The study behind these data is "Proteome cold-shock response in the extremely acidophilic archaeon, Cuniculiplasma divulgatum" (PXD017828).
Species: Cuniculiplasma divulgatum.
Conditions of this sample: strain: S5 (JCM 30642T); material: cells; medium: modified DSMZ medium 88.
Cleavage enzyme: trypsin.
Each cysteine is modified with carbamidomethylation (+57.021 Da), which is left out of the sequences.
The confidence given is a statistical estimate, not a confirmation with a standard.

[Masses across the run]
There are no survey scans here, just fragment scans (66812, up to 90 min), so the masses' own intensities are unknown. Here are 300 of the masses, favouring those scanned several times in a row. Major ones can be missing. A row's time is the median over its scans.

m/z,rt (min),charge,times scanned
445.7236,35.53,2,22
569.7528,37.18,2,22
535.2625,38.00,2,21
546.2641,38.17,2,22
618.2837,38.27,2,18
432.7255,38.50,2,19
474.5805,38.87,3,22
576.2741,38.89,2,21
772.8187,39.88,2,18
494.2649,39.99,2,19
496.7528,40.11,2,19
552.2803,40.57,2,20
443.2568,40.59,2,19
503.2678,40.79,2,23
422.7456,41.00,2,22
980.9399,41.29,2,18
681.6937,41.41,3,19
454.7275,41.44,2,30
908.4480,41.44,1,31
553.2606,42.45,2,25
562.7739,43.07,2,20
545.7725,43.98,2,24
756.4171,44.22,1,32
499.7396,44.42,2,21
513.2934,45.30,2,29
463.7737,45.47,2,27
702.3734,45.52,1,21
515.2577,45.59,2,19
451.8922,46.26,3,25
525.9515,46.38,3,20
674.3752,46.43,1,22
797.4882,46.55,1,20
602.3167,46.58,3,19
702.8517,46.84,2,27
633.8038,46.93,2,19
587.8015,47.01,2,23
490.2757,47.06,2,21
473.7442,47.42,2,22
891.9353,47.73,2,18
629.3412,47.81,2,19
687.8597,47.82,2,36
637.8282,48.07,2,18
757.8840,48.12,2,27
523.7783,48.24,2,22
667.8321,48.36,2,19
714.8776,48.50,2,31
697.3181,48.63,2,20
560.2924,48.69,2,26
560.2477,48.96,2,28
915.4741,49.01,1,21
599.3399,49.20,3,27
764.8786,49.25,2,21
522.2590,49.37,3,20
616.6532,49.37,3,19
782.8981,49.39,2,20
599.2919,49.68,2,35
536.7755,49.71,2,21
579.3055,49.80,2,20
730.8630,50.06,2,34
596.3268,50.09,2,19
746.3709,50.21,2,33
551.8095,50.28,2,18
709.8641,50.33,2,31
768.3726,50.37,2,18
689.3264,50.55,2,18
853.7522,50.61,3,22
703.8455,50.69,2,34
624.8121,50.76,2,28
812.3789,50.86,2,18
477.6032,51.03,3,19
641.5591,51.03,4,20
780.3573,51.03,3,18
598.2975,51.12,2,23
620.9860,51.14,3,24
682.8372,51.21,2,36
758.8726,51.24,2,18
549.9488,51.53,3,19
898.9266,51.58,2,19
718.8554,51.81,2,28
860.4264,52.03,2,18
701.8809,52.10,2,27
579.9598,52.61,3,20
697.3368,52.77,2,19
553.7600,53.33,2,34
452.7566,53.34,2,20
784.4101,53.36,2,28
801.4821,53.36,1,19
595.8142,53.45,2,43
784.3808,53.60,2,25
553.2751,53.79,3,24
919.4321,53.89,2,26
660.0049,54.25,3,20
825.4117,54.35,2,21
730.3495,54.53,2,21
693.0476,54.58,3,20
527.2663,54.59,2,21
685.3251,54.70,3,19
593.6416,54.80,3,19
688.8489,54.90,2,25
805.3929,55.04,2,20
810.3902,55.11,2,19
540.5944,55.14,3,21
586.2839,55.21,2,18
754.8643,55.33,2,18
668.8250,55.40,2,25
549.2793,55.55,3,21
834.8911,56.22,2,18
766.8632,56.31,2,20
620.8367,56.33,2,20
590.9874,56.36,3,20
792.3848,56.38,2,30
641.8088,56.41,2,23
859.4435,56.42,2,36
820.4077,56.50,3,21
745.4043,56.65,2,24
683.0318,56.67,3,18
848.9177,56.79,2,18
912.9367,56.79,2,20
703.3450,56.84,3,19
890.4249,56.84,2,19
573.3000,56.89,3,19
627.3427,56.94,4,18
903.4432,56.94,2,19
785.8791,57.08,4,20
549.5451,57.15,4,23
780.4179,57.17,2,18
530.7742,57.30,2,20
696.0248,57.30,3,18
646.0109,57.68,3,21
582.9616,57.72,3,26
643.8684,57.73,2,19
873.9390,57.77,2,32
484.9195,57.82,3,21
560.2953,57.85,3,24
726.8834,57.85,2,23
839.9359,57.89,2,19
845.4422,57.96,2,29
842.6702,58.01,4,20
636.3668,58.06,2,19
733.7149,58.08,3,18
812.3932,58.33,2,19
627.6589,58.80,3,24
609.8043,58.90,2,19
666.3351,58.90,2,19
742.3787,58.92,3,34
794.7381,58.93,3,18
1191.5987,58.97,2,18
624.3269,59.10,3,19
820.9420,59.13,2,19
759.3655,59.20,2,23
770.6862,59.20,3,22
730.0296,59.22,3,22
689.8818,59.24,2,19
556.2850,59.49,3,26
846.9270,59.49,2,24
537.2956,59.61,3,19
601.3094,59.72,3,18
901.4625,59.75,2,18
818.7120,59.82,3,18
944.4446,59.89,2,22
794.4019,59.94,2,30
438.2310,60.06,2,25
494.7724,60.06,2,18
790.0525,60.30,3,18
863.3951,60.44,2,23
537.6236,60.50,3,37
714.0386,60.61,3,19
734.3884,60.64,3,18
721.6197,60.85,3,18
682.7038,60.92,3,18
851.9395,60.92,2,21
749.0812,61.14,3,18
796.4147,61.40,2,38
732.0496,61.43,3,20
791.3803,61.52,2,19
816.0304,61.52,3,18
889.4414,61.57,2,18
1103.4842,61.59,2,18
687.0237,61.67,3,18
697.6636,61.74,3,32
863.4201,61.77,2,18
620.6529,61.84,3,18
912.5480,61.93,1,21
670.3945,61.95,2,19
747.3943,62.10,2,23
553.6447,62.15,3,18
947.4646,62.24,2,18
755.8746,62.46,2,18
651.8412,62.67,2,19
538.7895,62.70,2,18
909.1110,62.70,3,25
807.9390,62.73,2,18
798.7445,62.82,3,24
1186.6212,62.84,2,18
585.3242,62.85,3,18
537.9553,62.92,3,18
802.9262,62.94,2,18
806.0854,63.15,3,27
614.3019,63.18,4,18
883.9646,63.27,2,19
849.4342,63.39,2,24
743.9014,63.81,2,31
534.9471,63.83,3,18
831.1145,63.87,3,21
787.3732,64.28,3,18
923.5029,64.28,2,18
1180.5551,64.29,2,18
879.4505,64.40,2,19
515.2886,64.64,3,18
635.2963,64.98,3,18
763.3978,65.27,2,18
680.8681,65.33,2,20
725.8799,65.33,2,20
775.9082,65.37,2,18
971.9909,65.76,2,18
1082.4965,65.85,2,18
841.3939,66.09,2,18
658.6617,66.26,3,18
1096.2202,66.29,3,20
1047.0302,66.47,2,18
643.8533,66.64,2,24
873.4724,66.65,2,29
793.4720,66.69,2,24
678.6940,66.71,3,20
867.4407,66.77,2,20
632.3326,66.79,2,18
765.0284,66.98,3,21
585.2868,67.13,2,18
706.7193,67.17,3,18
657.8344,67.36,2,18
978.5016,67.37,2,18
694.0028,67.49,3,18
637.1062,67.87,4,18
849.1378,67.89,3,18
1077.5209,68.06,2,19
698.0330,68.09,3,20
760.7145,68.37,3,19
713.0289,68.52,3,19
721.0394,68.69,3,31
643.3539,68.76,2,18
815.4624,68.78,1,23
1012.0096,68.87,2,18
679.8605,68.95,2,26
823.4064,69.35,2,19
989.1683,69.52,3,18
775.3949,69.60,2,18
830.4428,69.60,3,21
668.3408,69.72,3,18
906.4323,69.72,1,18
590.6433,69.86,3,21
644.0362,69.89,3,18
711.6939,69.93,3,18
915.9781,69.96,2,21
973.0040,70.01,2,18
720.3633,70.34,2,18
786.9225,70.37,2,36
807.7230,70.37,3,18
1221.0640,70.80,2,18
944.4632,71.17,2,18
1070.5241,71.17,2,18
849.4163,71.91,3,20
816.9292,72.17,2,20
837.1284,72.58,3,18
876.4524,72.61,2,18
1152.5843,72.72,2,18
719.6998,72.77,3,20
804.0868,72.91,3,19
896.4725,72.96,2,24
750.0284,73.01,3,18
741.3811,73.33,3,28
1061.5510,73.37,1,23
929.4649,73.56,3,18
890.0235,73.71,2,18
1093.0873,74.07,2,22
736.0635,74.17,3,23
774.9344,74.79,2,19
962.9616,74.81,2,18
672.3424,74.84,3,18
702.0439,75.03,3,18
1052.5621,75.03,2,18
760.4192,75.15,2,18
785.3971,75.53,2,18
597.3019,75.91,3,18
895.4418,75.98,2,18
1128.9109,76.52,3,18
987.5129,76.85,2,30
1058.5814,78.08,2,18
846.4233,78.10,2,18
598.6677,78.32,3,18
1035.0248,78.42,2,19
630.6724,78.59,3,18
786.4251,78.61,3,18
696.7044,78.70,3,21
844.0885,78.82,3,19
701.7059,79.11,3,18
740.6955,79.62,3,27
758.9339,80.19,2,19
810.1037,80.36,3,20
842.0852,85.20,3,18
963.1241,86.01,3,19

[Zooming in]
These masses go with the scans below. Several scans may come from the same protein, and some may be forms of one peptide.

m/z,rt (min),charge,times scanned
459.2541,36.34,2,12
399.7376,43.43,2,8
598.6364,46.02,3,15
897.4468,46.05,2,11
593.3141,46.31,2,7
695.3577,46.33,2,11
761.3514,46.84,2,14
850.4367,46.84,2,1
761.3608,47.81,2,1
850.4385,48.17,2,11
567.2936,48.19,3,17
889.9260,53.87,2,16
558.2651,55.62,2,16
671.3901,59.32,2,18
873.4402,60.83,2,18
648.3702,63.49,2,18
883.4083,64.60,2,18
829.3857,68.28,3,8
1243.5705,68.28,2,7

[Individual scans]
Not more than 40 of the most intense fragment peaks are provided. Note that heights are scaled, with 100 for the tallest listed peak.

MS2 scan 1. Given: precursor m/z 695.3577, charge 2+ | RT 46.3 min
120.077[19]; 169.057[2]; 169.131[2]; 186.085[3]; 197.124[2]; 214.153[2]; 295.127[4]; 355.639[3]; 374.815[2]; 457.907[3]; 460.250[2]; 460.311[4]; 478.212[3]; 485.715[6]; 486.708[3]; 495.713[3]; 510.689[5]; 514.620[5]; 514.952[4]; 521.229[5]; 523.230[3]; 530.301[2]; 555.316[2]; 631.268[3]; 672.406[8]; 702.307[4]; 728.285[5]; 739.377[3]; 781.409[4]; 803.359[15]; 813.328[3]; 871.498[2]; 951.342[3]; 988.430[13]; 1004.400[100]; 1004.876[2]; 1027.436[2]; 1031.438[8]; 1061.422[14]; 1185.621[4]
Candidates:
1. GFTSSHTLVADVR - 90%
Source protein: Glycine/serine hydroxymethyltransferase (CPM_1945, A0A1N5WVT8)
Peaks accounted for: 460.250 y4, 672.406 y6, 1185.621 y11

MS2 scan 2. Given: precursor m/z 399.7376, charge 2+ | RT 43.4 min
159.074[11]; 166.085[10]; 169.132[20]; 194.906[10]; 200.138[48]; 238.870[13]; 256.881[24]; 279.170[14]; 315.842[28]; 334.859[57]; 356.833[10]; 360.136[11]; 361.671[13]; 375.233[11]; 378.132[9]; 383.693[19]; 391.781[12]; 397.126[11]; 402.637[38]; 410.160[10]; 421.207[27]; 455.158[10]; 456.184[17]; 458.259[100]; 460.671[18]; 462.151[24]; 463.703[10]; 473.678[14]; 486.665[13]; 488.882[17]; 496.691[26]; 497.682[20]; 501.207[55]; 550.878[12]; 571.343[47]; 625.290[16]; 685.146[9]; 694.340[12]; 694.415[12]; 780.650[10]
Candidates:
1. NLIPVDK - 90%
Source protein: Glycine/serine hydroxymethyltransferase (CPM_1945, A0A1N5WVT8)
Peaks accounted for: 458.259 y4, 571.343 y5, 200.138 a2

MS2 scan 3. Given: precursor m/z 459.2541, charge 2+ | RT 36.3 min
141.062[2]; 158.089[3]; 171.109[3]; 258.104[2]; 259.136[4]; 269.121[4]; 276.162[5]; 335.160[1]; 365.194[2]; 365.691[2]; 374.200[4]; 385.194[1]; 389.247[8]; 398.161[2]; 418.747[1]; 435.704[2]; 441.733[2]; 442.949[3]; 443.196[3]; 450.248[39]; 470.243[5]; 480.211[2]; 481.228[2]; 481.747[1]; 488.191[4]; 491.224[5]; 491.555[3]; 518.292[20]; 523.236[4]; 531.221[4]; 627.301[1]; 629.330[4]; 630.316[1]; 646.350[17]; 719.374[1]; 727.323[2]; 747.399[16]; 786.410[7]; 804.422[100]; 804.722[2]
Candidates:
1. IGTQEITR - 99%
Source protein: Glycine/serine hydroxymethyltransferase (CPM_1945, A0A1N5WVT8)
Peaks accounted for: 276.162 y2, 389.247 y3, 518.292 y4, 646.350 y5, 747.399 y6, 374.200 y6^2, 804.422 y7, 259.136 y2-NH3, 629.330 y5-NH3, 365.194 y6-H2O^2, 365.691 y6-NH3^2, 786.410 y7-H2O, 450.248 precursor-H2O^2

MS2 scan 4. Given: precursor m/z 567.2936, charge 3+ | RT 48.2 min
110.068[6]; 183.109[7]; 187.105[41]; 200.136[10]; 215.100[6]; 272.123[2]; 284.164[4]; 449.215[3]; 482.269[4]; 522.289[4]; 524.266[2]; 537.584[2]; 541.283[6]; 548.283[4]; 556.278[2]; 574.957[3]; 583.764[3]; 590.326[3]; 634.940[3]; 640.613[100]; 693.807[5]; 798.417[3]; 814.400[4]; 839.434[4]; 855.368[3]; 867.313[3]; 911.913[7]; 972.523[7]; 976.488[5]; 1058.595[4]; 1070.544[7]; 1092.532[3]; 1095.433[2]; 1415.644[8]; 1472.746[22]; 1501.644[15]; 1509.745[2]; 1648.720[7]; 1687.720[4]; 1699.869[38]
Candidates:
1. NINEEKPDLVVMGNK - 90%
Source protein: UspA family nucleotide-binding protein (CPM_1833, A0A1N5WM63)
Peaks accounted for: 449.215 y4, 548.283 y5, 972.523 y9, 1472.746 y13, 200.136 a2, 1699.869 precursor

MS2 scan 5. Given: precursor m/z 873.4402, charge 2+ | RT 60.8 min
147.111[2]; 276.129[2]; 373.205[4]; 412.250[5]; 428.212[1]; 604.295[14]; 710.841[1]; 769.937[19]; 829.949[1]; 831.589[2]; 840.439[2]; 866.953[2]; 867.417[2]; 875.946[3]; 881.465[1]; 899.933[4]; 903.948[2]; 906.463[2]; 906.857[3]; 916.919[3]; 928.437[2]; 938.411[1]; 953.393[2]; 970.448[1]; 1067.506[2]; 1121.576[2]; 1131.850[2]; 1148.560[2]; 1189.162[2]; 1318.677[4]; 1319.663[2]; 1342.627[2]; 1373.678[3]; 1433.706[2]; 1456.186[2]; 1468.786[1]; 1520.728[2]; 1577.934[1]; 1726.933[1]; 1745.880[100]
Candidates:
1. AIQDPVWGYTEIPEK - 90%
Source protein: HD superfamily phosphohydrolase (CSP5_1082, A0A1N5UR86)
Peaks accounted for: 147.111 y1, 373.205 y3, 1318.677 y11, 1433.706 y12, 428.212 b4, 1373.678 b12, 1745.880 precursor

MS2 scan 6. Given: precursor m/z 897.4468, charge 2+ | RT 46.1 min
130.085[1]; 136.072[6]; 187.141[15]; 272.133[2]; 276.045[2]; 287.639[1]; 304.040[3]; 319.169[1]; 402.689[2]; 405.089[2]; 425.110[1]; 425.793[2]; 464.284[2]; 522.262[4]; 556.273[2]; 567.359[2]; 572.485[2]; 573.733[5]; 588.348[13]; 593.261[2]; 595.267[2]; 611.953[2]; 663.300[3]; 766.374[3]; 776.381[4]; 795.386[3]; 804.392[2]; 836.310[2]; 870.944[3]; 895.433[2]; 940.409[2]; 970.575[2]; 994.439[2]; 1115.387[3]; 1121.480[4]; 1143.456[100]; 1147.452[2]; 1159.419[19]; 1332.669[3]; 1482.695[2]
Candidates:
1. TLPGPQHGMVIGNTDEK - 60%
2. something unlisted - 40%
Source protein: Glycine/serine hydroxymethyltransferase (CPM_1945, A0A1N5WVT8), if the peptide is right
Peaks accounted for: 663.300 y6, 776.381 y7, 1482.695 y14, 130.085 y1-NH3, 187.141 a2

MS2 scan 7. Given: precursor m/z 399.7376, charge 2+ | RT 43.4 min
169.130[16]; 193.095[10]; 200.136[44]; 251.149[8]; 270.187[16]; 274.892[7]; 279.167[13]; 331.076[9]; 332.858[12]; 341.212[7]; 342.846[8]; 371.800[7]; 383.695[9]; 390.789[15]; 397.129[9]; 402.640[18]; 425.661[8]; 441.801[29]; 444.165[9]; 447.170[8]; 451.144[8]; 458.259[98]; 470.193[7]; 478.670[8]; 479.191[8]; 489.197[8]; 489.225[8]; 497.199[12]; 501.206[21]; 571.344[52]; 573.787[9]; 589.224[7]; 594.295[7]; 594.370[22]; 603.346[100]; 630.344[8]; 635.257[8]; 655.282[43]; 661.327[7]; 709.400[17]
Candidates:
1. NLIPVDK - 80%
2. something unlisted - 20%
Source protein: Glycine/serine hydroxymethyltransferase (CPM_1945, A0A1N5WVT8), if the peptide is right
Peaks accounted for: 458.259 y4, 571.344 y5, 341.212 b3, 200.136 a2

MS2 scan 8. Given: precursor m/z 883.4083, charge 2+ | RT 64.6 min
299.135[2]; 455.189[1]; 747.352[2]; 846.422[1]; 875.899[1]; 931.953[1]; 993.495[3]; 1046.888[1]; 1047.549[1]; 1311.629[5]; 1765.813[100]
Candidates:
1. YYQGNFFVDQLEDK - 90%
Source protein: Glycine/serine hydroxymethyltransferase (CPM_1945, A0A1N5WVT8)
Peaks accounted for: 747.352 y6, 846.422 y7, 993.495 y8, 1311.629 y11, 455.189 b3, 299.135 a2, 1765.813 precursor

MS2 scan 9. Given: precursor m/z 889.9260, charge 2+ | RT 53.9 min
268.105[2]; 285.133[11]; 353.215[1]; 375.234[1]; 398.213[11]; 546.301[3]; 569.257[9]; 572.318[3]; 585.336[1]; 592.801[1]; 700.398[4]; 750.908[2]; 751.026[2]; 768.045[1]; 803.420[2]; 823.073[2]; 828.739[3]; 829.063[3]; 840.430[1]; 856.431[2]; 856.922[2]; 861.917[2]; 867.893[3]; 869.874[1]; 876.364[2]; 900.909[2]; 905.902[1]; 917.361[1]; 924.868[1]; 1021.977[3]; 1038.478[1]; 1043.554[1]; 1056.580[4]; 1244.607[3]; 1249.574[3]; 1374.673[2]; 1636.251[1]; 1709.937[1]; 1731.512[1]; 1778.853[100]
Candidates:
1. EYLESNDIDPEVVTR - 90%
Source protein: HD superfamily phosphohydrolase (CSP5_1082, A0A1N5UR86)
Peaks accounted for: 375.234 y3, 700.398 y6, 1043.554 y9, 1244.607 y11, 585.336 y5-H2O, 1778.853 precursor

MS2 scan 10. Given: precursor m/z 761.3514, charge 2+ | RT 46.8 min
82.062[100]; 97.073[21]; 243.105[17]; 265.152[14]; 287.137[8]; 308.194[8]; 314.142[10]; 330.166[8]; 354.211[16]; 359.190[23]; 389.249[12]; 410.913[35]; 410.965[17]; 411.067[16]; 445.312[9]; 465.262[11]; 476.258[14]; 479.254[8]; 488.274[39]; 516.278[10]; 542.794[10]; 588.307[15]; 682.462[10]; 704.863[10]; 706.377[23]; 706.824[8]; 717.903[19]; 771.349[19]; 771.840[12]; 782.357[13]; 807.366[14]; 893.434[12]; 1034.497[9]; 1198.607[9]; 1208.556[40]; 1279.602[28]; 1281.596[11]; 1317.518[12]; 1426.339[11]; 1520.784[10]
Candidates:
1. NQASSSDMIGQIDR - 90%
Source protein: HD superfamily phosphohydrolase (CSP5_1082, A0A1N5UR86)
Peaks accounted for: 588.307 y5, 1034.497 y9, 1208.556 y11, 1279.602 y12, 243.105 b2, 314.142 b3

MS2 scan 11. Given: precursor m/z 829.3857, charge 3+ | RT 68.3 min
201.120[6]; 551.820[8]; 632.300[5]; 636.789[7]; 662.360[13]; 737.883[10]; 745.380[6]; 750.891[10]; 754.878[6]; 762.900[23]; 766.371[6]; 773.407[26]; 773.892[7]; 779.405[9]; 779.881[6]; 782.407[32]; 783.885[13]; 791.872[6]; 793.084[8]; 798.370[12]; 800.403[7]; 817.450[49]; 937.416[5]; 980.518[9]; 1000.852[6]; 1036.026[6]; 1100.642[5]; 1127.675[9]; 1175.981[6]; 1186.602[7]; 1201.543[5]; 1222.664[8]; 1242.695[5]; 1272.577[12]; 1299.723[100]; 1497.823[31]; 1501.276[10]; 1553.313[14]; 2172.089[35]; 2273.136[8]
Candidates:
1. GLDIVNYPYDEETMTIDVDGAR - 60%
2. something unlisted - 40%
Source protein: Glycine/serine hydroxymethyltransferase (CPM_1945, A0A1N5WVT8), if the peptide is right
Peaks accounted for: 632.300 y6, 745.380 y7

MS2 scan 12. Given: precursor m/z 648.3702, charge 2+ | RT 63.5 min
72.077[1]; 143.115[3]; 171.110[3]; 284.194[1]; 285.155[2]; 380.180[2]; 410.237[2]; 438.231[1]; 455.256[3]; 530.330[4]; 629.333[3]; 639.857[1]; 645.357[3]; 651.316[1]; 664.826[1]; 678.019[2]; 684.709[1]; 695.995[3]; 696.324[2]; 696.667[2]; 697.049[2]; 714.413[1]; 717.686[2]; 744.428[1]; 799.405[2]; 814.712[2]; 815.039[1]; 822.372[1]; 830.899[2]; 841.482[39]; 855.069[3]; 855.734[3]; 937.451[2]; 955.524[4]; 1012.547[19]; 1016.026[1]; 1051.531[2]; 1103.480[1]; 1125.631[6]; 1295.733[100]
Candidates:
1. AVLGNPVDEILR - 99%
Source protein: UspA family nucleotide-binding protein (CPM_1833, A0A1N5WM63)
Peaks accounted for: 530.330 y4, 645.357 y5, 744.428 y6, 841.482 y7, 955.524 y8, 1012.547 y9, 1125.631 y10, 171.110 b2, 284.194 b3, 455.256 b5, 438.231 b5-NH3, 639.857 precursor-NH3^2, 1295.733 precursor, 285.155 int(LGN)

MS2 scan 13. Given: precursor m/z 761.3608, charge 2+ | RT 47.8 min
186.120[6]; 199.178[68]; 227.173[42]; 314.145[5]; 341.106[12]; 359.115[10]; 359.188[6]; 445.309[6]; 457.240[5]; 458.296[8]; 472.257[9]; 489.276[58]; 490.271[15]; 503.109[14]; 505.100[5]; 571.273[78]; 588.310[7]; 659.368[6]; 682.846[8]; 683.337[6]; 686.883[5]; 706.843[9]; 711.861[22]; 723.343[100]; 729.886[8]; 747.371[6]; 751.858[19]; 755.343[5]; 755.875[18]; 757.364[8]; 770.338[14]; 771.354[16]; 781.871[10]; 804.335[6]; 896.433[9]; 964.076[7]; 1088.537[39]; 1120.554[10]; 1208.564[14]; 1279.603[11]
The same precursor as scan 10. The peaks in common include that scan's b3, y5, y11 and y12.
Candidates:
1. NQASSSDMIGQIDR - 60%
2. something unlisted - 40%
Source protein: HD superfamily phosphohydrolase (CSP5_1082, A0A1N5UR86), if the peptide is right
Peaks accounted for: 588.310 y5, 1208.564 y11, 1279.603 y12, 314.145 b3, 571.273 y5-NH3

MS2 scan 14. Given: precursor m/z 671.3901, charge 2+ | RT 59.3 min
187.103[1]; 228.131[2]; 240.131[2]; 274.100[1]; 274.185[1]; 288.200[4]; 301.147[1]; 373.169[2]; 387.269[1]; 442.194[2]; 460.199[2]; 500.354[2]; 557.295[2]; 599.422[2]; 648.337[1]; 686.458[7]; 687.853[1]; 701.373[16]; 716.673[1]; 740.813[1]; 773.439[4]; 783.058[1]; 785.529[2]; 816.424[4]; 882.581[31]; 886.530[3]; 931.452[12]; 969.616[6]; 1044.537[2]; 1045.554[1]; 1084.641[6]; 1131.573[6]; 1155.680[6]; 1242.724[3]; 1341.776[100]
Candidates:
1. VSADSPVSVLIVR - 99%
Source protein: UspA family nucleotide-binding protein (CPM_1833, A0A1N5WM63)
Peaks accounted for: 274.185 y2, 387.269 y3, 500.354 y4, 599.422 y5, 686.458 y6, 785.529 y7, 882.581 y8, 969.616 y9, 1084.641 y10, 1155.680 y11, 1242.724 y12, 373.169 b4, 460.199 b5, 240.131 b3-H2O, 442.194 b5-H2O, 1341.776 precursor

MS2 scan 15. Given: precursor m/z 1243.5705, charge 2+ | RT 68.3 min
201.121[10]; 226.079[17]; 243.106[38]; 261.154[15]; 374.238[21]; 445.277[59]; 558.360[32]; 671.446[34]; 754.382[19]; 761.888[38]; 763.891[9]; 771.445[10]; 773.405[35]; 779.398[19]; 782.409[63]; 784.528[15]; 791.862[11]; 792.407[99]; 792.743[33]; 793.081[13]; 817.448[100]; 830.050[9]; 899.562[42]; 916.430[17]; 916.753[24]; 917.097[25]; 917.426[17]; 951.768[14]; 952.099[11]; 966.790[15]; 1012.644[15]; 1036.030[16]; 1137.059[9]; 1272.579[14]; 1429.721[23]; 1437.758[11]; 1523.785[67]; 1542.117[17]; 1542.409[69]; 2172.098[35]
Candidates:
1. GLDIVNYPYDEETMTIDVDGAR - 60%
2. something unlisted - 40%
Source protein: Glycine/serine hydroxymethyltransferase (CPM_1945, A0A1N5WVT8), if the peptide is right
Peaks accounted for: no ion series assigned

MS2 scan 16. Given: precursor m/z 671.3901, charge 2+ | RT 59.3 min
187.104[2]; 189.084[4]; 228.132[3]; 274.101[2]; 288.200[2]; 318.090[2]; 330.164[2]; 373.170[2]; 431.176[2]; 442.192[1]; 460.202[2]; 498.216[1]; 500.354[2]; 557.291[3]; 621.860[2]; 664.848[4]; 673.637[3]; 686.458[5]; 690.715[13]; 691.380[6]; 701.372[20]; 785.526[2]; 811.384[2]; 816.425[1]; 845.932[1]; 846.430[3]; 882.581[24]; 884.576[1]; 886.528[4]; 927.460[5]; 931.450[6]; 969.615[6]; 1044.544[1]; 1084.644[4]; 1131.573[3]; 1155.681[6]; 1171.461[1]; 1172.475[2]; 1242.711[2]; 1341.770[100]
The same precursor as scan 14 and at about the same time. Recurring here: scan 14's y4, y6, y7, y8, y9, y10, y11 and y12.
Candidates:
1. VSADSPVSVLIVR - 99%
Source protein: UspA family nucleotide-binding protein (CPM_1833, A0A1N5WM63)
Peaks accounted for: 500.354 y4, 686.458 y6, 785.526 y7, 882.581 y8, 969.615 y9, 1084.644 y10, 1155.681 y11, 1242.711 y12, 621.860 y12^2, 187.104 b2, 373.170 b4, 460.202 b5, 442.192 b5-H2O, 1341.770 precursor

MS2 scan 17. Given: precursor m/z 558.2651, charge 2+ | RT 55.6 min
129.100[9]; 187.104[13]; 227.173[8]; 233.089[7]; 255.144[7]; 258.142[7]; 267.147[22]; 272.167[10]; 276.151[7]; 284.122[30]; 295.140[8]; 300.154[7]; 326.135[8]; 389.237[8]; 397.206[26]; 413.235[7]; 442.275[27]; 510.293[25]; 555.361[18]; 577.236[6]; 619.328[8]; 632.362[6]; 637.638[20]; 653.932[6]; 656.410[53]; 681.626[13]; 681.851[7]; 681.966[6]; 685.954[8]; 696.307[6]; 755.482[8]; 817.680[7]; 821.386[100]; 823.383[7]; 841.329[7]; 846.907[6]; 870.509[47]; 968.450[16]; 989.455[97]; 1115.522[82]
Candidates:
1. FFSDAMEIR - 90%
Source protein: Glycine/serine hydroxymethyltransferase (CPM_1945, A0A1N5WVT8)
Peaks accounted for: 619.328 y5, 821.386 y7, 968.450 y8, 295.140 b2, 267.147 a2, 1115.522 precursor

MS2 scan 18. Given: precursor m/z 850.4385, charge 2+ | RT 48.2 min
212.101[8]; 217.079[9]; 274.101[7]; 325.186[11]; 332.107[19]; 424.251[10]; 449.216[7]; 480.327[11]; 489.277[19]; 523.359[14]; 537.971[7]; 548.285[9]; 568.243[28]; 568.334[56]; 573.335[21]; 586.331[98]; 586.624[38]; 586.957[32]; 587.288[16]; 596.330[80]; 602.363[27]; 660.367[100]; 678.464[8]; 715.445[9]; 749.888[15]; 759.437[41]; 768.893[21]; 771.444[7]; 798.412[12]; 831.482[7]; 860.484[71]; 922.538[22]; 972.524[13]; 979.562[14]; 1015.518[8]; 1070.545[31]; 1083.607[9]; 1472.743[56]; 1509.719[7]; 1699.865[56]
The same neutral mass as scan 4, at another charge and at about the same time. The peaks in common include that scan's y4, y5, y9 and y13.
Candidates:
1. NINEEKPDLVVMGNK - 90%
Source protein: UspA family nucleotide-binding protein (CPM_1833, A0A1N5WM63)
Peaks accounted for: 449.216 y4, 548.285 y5, 972.524 y9, 1472.743 y13, 1083.607 y10-NH3, 1699.865 precursor

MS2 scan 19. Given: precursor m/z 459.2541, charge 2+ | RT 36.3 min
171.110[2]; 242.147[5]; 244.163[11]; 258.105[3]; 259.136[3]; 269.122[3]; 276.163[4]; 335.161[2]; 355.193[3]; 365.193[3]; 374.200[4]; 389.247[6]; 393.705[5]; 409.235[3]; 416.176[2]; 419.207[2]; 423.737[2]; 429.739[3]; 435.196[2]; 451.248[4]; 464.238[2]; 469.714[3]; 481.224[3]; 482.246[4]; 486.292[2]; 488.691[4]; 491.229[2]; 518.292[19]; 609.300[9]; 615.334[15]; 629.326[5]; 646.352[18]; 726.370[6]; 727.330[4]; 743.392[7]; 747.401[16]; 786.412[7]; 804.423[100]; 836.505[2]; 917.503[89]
The same precursor as scan 3 and at about the same time. Shared peaks include scan 3's y2, y3, y4, y5, y6, y6^2 and y7.
Candidates:
1. IGTQEITR - 99%
Source protein: Glycine/serine hydroxymethyltransferase (CPM_1945, A0A1N5WVT8)
Peaks accounted for: 276.163 y2, 389.247 y3, 518.292 y4, 646.352 y5, 747.401 y6, 374.200 y6^2, 804.423 y7, 171.110 b2, 743.392 b7, 259.136 y2-NH3, 629.326 y5-NH3, 365.193 y6-H2O^2, 786.412 y7-H2O, 393.705 y7-H2O^2, 726.370 b7-NH3, 244.163 a3, 917.503 precursor, 416.176 int(GTQE)

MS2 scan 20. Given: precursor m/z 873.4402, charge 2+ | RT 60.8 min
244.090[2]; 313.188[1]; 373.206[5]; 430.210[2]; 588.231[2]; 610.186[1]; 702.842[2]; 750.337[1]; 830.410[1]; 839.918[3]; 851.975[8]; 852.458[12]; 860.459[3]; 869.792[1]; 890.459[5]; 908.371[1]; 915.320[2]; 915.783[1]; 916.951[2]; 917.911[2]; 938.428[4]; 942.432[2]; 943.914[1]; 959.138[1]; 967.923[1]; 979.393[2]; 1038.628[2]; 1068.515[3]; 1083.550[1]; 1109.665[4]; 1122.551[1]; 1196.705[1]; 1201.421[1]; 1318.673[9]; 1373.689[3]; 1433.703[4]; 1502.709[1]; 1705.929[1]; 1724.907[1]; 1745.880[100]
The same precursor as scan 5 and at about the same time. Recurring here: that scan's b12, y3, y11 and y12.
Candidates:
1. AIQDPVWGYTEIPEK - 90%
Source protein: HD superfamily phosphohydrolase (CSP5_1082, A0A1N5UR86)
Peaks accounted for: 373.206 y3, 1122.551 y9, 1318.673 y11, 1433.703 y12, 313.188 b3, 1373.689 b12, 1745.880 precursor

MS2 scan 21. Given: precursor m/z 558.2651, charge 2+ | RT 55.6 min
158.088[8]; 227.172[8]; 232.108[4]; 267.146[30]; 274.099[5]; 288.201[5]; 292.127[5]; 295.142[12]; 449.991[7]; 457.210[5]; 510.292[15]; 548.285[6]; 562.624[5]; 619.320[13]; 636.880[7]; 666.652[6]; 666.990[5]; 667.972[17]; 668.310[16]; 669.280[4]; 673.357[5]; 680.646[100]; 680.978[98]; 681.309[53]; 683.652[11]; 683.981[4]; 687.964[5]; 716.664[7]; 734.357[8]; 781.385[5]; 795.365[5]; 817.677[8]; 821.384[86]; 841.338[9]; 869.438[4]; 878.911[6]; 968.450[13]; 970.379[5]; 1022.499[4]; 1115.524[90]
The same precursor as scan 17 and at about the same time. Shared peaks include that scan's b2, y5, y7 and y8.
Candidates:
1. FFSDAMEIR - 99%
Source protein: Glycine/serine hydroxymethyltransferase (CPM_1945, A0A1N5WVT8)
Peaks accounted for: 288.201 y2, 548.285 y4, 619.320 y5, 734.357 y6, 821.384 y7, 968.450 y8, 295.142 b2, 267.146 a2, 1115.524 precursor

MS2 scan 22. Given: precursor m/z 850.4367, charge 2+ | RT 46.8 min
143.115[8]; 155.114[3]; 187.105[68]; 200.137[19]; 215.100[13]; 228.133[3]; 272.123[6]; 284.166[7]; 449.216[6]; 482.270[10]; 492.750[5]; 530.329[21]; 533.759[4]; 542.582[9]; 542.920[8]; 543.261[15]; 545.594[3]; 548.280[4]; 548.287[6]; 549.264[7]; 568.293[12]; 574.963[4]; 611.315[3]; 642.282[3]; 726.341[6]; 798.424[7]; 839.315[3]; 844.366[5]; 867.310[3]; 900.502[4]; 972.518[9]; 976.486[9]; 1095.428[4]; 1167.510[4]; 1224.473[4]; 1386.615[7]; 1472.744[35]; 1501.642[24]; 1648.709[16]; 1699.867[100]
Same neutral mass as scan 4, at another charge. The peaks in common include scan 4's y4, y5, y9 and y13.
Candidates:
1. NINEEKPDLVVMGNK - 90%
Source protein: UspA family nucleotide-binding protein (CPM_1833, A0A1N5WM63)
Peaks accounted for: 449.216 y4, 548.287 y5, 972.518 y9, 1472.744 y13, 228.133 b2, 568.293 b10-NH3^2, 200.137 a2, 1699.867 precursor

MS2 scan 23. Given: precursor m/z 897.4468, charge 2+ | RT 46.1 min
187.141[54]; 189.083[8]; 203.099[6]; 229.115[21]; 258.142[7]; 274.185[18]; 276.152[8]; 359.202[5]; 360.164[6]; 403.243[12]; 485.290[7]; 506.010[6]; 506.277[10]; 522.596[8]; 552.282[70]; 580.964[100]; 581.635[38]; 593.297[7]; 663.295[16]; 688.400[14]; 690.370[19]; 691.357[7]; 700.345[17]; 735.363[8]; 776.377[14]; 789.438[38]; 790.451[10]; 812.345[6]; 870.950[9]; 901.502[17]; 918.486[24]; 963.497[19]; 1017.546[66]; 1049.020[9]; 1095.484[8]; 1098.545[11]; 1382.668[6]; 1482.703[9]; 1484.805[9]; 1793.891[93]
Candidates:
1. TLPGPQHGMVIGNTDEK - 90%
Source protein: Glycine/serine hydroxymethyltransferase (CPM_1945, A0A1N5WVT8)
Peaks accounted for: 276.152 y2, 663.295 y6, 776.377 y7, 1482.703 y14, 258.142 y2-H2O, 187.141 a2, 1793.891 precursor

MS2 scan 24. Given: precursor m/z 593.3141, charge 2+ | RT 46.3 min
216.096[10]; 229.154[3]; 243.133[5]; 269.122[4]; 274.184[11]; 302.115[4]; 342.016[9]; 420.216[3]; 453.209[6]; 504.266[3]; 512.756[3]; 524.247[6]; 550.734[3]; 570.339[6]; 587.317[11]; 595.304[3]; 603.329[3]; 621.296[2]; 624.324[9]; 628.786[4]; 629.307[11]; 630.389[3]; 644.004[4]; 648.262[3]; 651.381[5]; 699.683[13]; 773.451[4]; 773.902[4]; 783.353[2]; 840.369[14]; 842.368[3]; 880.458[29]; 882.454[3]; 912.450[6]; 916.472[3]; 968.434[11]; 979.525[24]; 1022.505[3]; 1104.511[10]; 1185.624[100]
Candidates: unidentified

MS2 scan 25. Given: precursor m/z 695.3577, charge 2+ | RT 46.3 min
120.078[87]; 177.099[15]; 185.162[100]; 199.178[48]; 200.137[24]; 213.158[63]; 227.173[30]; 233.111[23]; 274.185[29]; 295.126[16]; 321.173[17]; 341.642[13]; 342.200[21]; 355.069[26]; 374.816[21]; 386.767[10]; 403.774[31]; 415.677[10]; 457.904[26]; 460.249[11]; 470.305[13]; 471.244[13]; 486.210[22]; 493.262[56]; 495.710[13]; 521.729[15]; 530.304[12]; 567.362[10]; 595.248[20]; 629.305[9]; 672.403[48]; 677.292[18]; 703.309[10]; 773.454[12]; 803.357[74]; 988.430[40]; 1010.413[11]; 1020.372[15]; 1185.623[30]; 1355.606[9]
The same precursor as scan 1 and at about the same time. Recurring here: scan 1's y4, y6 and y11.
Candidates:
1. GFTSSHTLVADVR - 90%
Source protein: Glycine/serine hydroxymethyltransferase (CPM_1945, A0A1N5WVT8)
Peaks accounted for: 274.185 y2, 460.249 y4, 672.403 y6, 773.454 y7, 1185.623 y11, 177.099 a2, 120.078 immonium F

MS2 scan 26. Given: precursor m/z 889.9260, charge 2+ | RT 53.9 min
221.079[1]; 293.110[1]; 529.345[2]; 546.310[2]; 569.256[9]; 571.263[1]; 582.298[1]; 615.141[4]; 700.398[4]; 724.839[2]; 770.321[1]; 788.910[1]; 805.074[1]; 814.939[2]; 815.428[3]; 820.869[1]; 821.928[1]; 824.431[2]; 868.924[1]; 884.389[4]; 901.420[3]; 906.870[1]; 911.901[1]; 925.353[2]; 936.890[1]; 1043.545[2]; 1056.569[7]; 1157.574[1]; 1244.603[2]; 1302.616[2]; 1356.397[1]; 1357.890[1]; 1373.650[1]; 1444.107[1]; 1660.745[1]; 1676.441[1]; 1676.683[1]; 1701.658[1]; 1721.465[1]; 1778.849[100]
Same precursor as scan 9 and at about the same time. The peaks in common include that scan's y6, y9 and y11.
Candidates:
1. EYLESNDIDPEVVTR - 90%
Source protein: HD superfamily phosphohydrolase (CSP5_1082, A0A1N5UR86)
Peaks accounted for: 700.398 y6, 815.428 y7, 1043.545 y9, 1157.574 y10, 1244.603 y11, 1373.650 y12, 293.110 b2, 1778.849 precursor

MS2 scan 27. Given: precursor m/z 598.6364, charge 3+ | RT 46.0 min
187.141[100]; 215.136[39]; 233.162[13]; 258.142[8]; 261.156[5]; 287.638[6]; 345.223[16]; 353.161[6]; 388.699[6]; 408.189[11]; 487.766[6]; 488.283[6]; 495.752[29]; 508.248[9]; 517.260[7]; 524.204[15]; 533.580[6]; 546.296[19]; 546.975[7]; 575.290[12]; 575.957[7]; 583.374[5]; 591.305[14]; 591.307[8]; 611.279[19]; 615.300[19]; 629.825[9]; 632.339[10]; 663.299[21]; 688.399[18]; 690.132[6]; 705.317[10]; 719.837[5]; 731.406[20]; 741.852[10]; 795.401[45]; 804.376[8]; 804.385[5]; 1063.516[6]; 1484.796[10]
Candidates:
1. TLPGPQHGMVIGNTDEK - 90%
Source protein: Glycine/serine hydroxymethyltransferase (CPM_1945, A0A1N5WVT8)
Peaks accounted for: 663.299 y6, 388.699 y7^2, 1063.516 y10, 741.852 y14^2, 215.136 b2, 258.142 y2-H2O, 187.141 a2

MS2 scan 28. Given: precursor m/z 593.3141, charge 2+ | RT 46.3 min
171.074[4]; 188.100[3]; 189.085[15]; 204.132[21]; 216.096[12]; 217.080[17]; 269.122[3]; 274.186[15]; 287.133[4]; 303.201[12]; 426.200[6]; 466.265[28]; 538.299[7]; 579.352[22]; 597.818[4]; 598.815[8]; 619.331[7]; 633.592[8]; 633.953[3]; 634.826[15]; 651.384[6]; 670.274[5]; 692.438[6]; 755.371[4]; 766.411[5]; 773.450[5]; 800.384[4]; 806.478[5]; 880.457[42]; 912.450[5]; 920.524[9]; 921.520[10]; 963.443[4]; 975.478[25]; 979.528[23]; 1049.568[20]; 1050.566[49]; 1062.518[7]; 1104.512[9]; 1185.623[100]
Candidates: unassigned

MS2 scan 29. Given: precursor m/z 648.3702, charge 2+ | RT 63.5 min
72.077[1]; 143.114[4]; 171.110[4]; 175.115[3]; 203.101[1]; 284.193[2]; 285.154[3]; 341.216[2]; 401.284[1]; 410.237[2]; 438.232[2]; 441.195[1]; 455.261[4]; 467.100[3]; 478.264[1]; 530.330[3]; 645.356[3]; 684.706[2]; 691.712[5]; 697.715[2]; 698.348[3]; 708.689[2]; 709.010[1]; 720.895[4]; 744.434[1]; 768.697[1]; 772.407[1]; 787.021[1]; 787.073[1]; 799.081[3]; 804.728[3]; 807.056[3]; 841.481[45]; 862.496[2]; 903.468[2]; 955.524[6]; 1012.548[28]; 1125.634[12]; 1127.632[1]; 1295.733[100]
The same precursor as scan 12 and at about the same time. Recurring here: scan 12's b5, y4, y5, y6, y7, y8, y9 and y10.
Candidates:
1. AVLGNPVDEILR - 99%
Source protein: UspA family nucleotide-binding protein (CPM_1833, A0A1N5WM63)
Peaks accounted for: 401.284 y3, 530.330 y4, 645.356 y5, 744.434 y6, 841.481 y7, 955.524 y8, 478.264 y8^2, 1012.548 y9, 1125.634 y10, 171.110 b2, 284.193 b3, 341.216 b4, 455.261 b5, 438.232 b5-NH3, 1295.733 precursor, 285.154 int(LGN), 441.195 int(PVDE)

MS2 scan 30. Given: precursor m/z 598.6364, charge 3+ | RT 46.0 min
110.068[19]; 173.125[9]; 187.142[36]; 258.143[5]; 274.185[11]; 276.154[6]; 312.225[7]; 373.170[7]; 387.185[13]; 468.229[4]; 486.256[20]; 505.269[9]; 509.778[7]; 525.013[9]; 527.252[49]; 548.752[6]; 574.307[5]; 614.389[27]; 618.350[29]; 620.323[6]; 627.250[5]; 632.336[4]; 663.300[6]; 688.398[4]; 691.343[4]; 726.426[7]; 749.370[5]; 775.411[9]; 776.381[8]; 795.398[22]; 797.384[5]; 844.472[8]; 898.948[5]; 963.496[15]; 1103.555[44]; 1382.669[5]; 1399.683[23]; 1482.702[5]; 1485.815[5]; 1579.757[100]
Same neutral mass as scan 23, in a different charge state and at about the same time. Recurring here: scan 23's y2, y6, y7 and y14.
Candidates:
1. TLPGPQHGMVIGNTDEK - 90%
Source protein: Glycine/serine hydroxymethyltransferase (CPM_1945, A0A1N5WVT8)
Peaks accounted for: 276.154 y2, 663.300 y6, 776.381 y7, 1482.702 y14, 1579.757 y15, 258.143 y2-H2O, 373.170 y3-H2O, 187.142 a2

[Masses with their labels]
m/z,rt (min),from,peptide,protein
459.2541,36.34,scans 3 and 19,IGTQEITR,Glycine/serine hydroxymethyltransferase (A0A1N5WVT8)
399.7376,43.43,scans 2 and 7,NLIPVDK,Glycine/serine hydroxymethyltransferase (A0A1N5WVT8)
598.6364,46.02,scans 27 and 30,TLPGPQHGMVIGNTDEK,Glycine/serine hydroxymethyltransferase (A0A1N5WVT8)
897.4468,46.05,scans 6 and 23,TLPGPQHGMVIGNTDEK,Glycine/serine hydroxymethyltransferase (A0A1N5WVT8)
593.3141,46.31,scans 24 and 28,not assigned,-
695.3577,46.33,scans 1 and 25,GFTSSHTLVADVR,Glycine/serine hydroxymethyltransferase (A0A1N5WVT8)
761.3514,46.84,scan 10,NQASSSDMIGQIDR,HD superfamily phosphohydrolase (A0A1N5UR86)
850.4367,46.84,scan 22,NINEEKPDLVVMGNK,UspA family nucleotide-binding protein (A0A1N5WM63)
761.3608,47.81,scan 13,NQASSSDMIGQIDR (uncertain),"HD superfamily phosphohydrolase (A0A1N5UR86), if the peptide is right"
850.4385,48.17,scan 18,NINEEKPDLVVMGNK,UspA family nucleotide-binding protein (A0A1N5WM63)
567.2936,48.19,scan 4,NINEEKPDLVVMGNK,UspA family nucleotide-binding protein (A0A1N5WM63)
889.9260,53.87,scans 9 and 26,EYLESNDIDPEVVTR,HD superfamily phosphohydrolase (A0A1N5UR86)
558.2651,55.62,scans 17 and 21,FFSDAMEIR,Glycine/serine hydroxymethyltransferase (A0A1N5WVT8)
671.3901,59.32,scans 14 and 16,VSADSPVSVLIVR,UspA family nucleotide-binding protein (A0A1N5WM63)
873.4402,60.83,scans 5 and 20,AIQDPVWGYTEIPEK,HD superfamily phosphohydrolase (A0A1N5UR86)
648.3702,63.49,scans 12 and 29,AVLGNPVDEILR,UspA family nucleotide-binding protein (A0A1N5WM63)
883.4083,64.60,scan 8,YYQGNFFVDQLEDK,Glycine/serine hydroxymethyltransferase (A0A1N5WVT8)
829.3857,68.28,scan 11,GLDIVNYPYDEETMTIDVDGAR (uncertain),"Glycine/serine hydroxymethyltransferase (A0A1N5WVT8), if the peptide is right"
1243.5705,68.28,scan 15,GLDIVNYPYDEETMTIDVDGAR (uncertain),"Glycine/serine hydroxymethyltransferase (A0A1N5WVT8), if the peptide is right"

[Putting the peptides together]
- Scans 1, 2, 3, 8, 17, 19, 21, 23, 25, 27 and 30: 6 peptides of Glycine/serine hydroxymethyltransferase (CPM_1945, A0A1N5WVT8). These scans cover residues 4-12, 60-73, 228-244, 311-323, 345-351 and 363-370 of its 429 residues. Scans 6, 7, 11 and 15 may belong here too.
- Scans 4, 12, 14, 16, 18, 22 and 29: 3 peptides of UspA family nucleotide-binding protein (CPM_1833, A0A1N5WM63). These scans cover residues 95-121 and 138-150 of its 150 residues.
- Scans 5, 9, 10, 20 and 26: 3 peptides of HD superfamily phosphohydrolase (CSP5_1082, A0A1N5UR86). These scans cover residues 4-18, 126-140 and 263-276 of its 377 residues. Scan 13 may belong here too.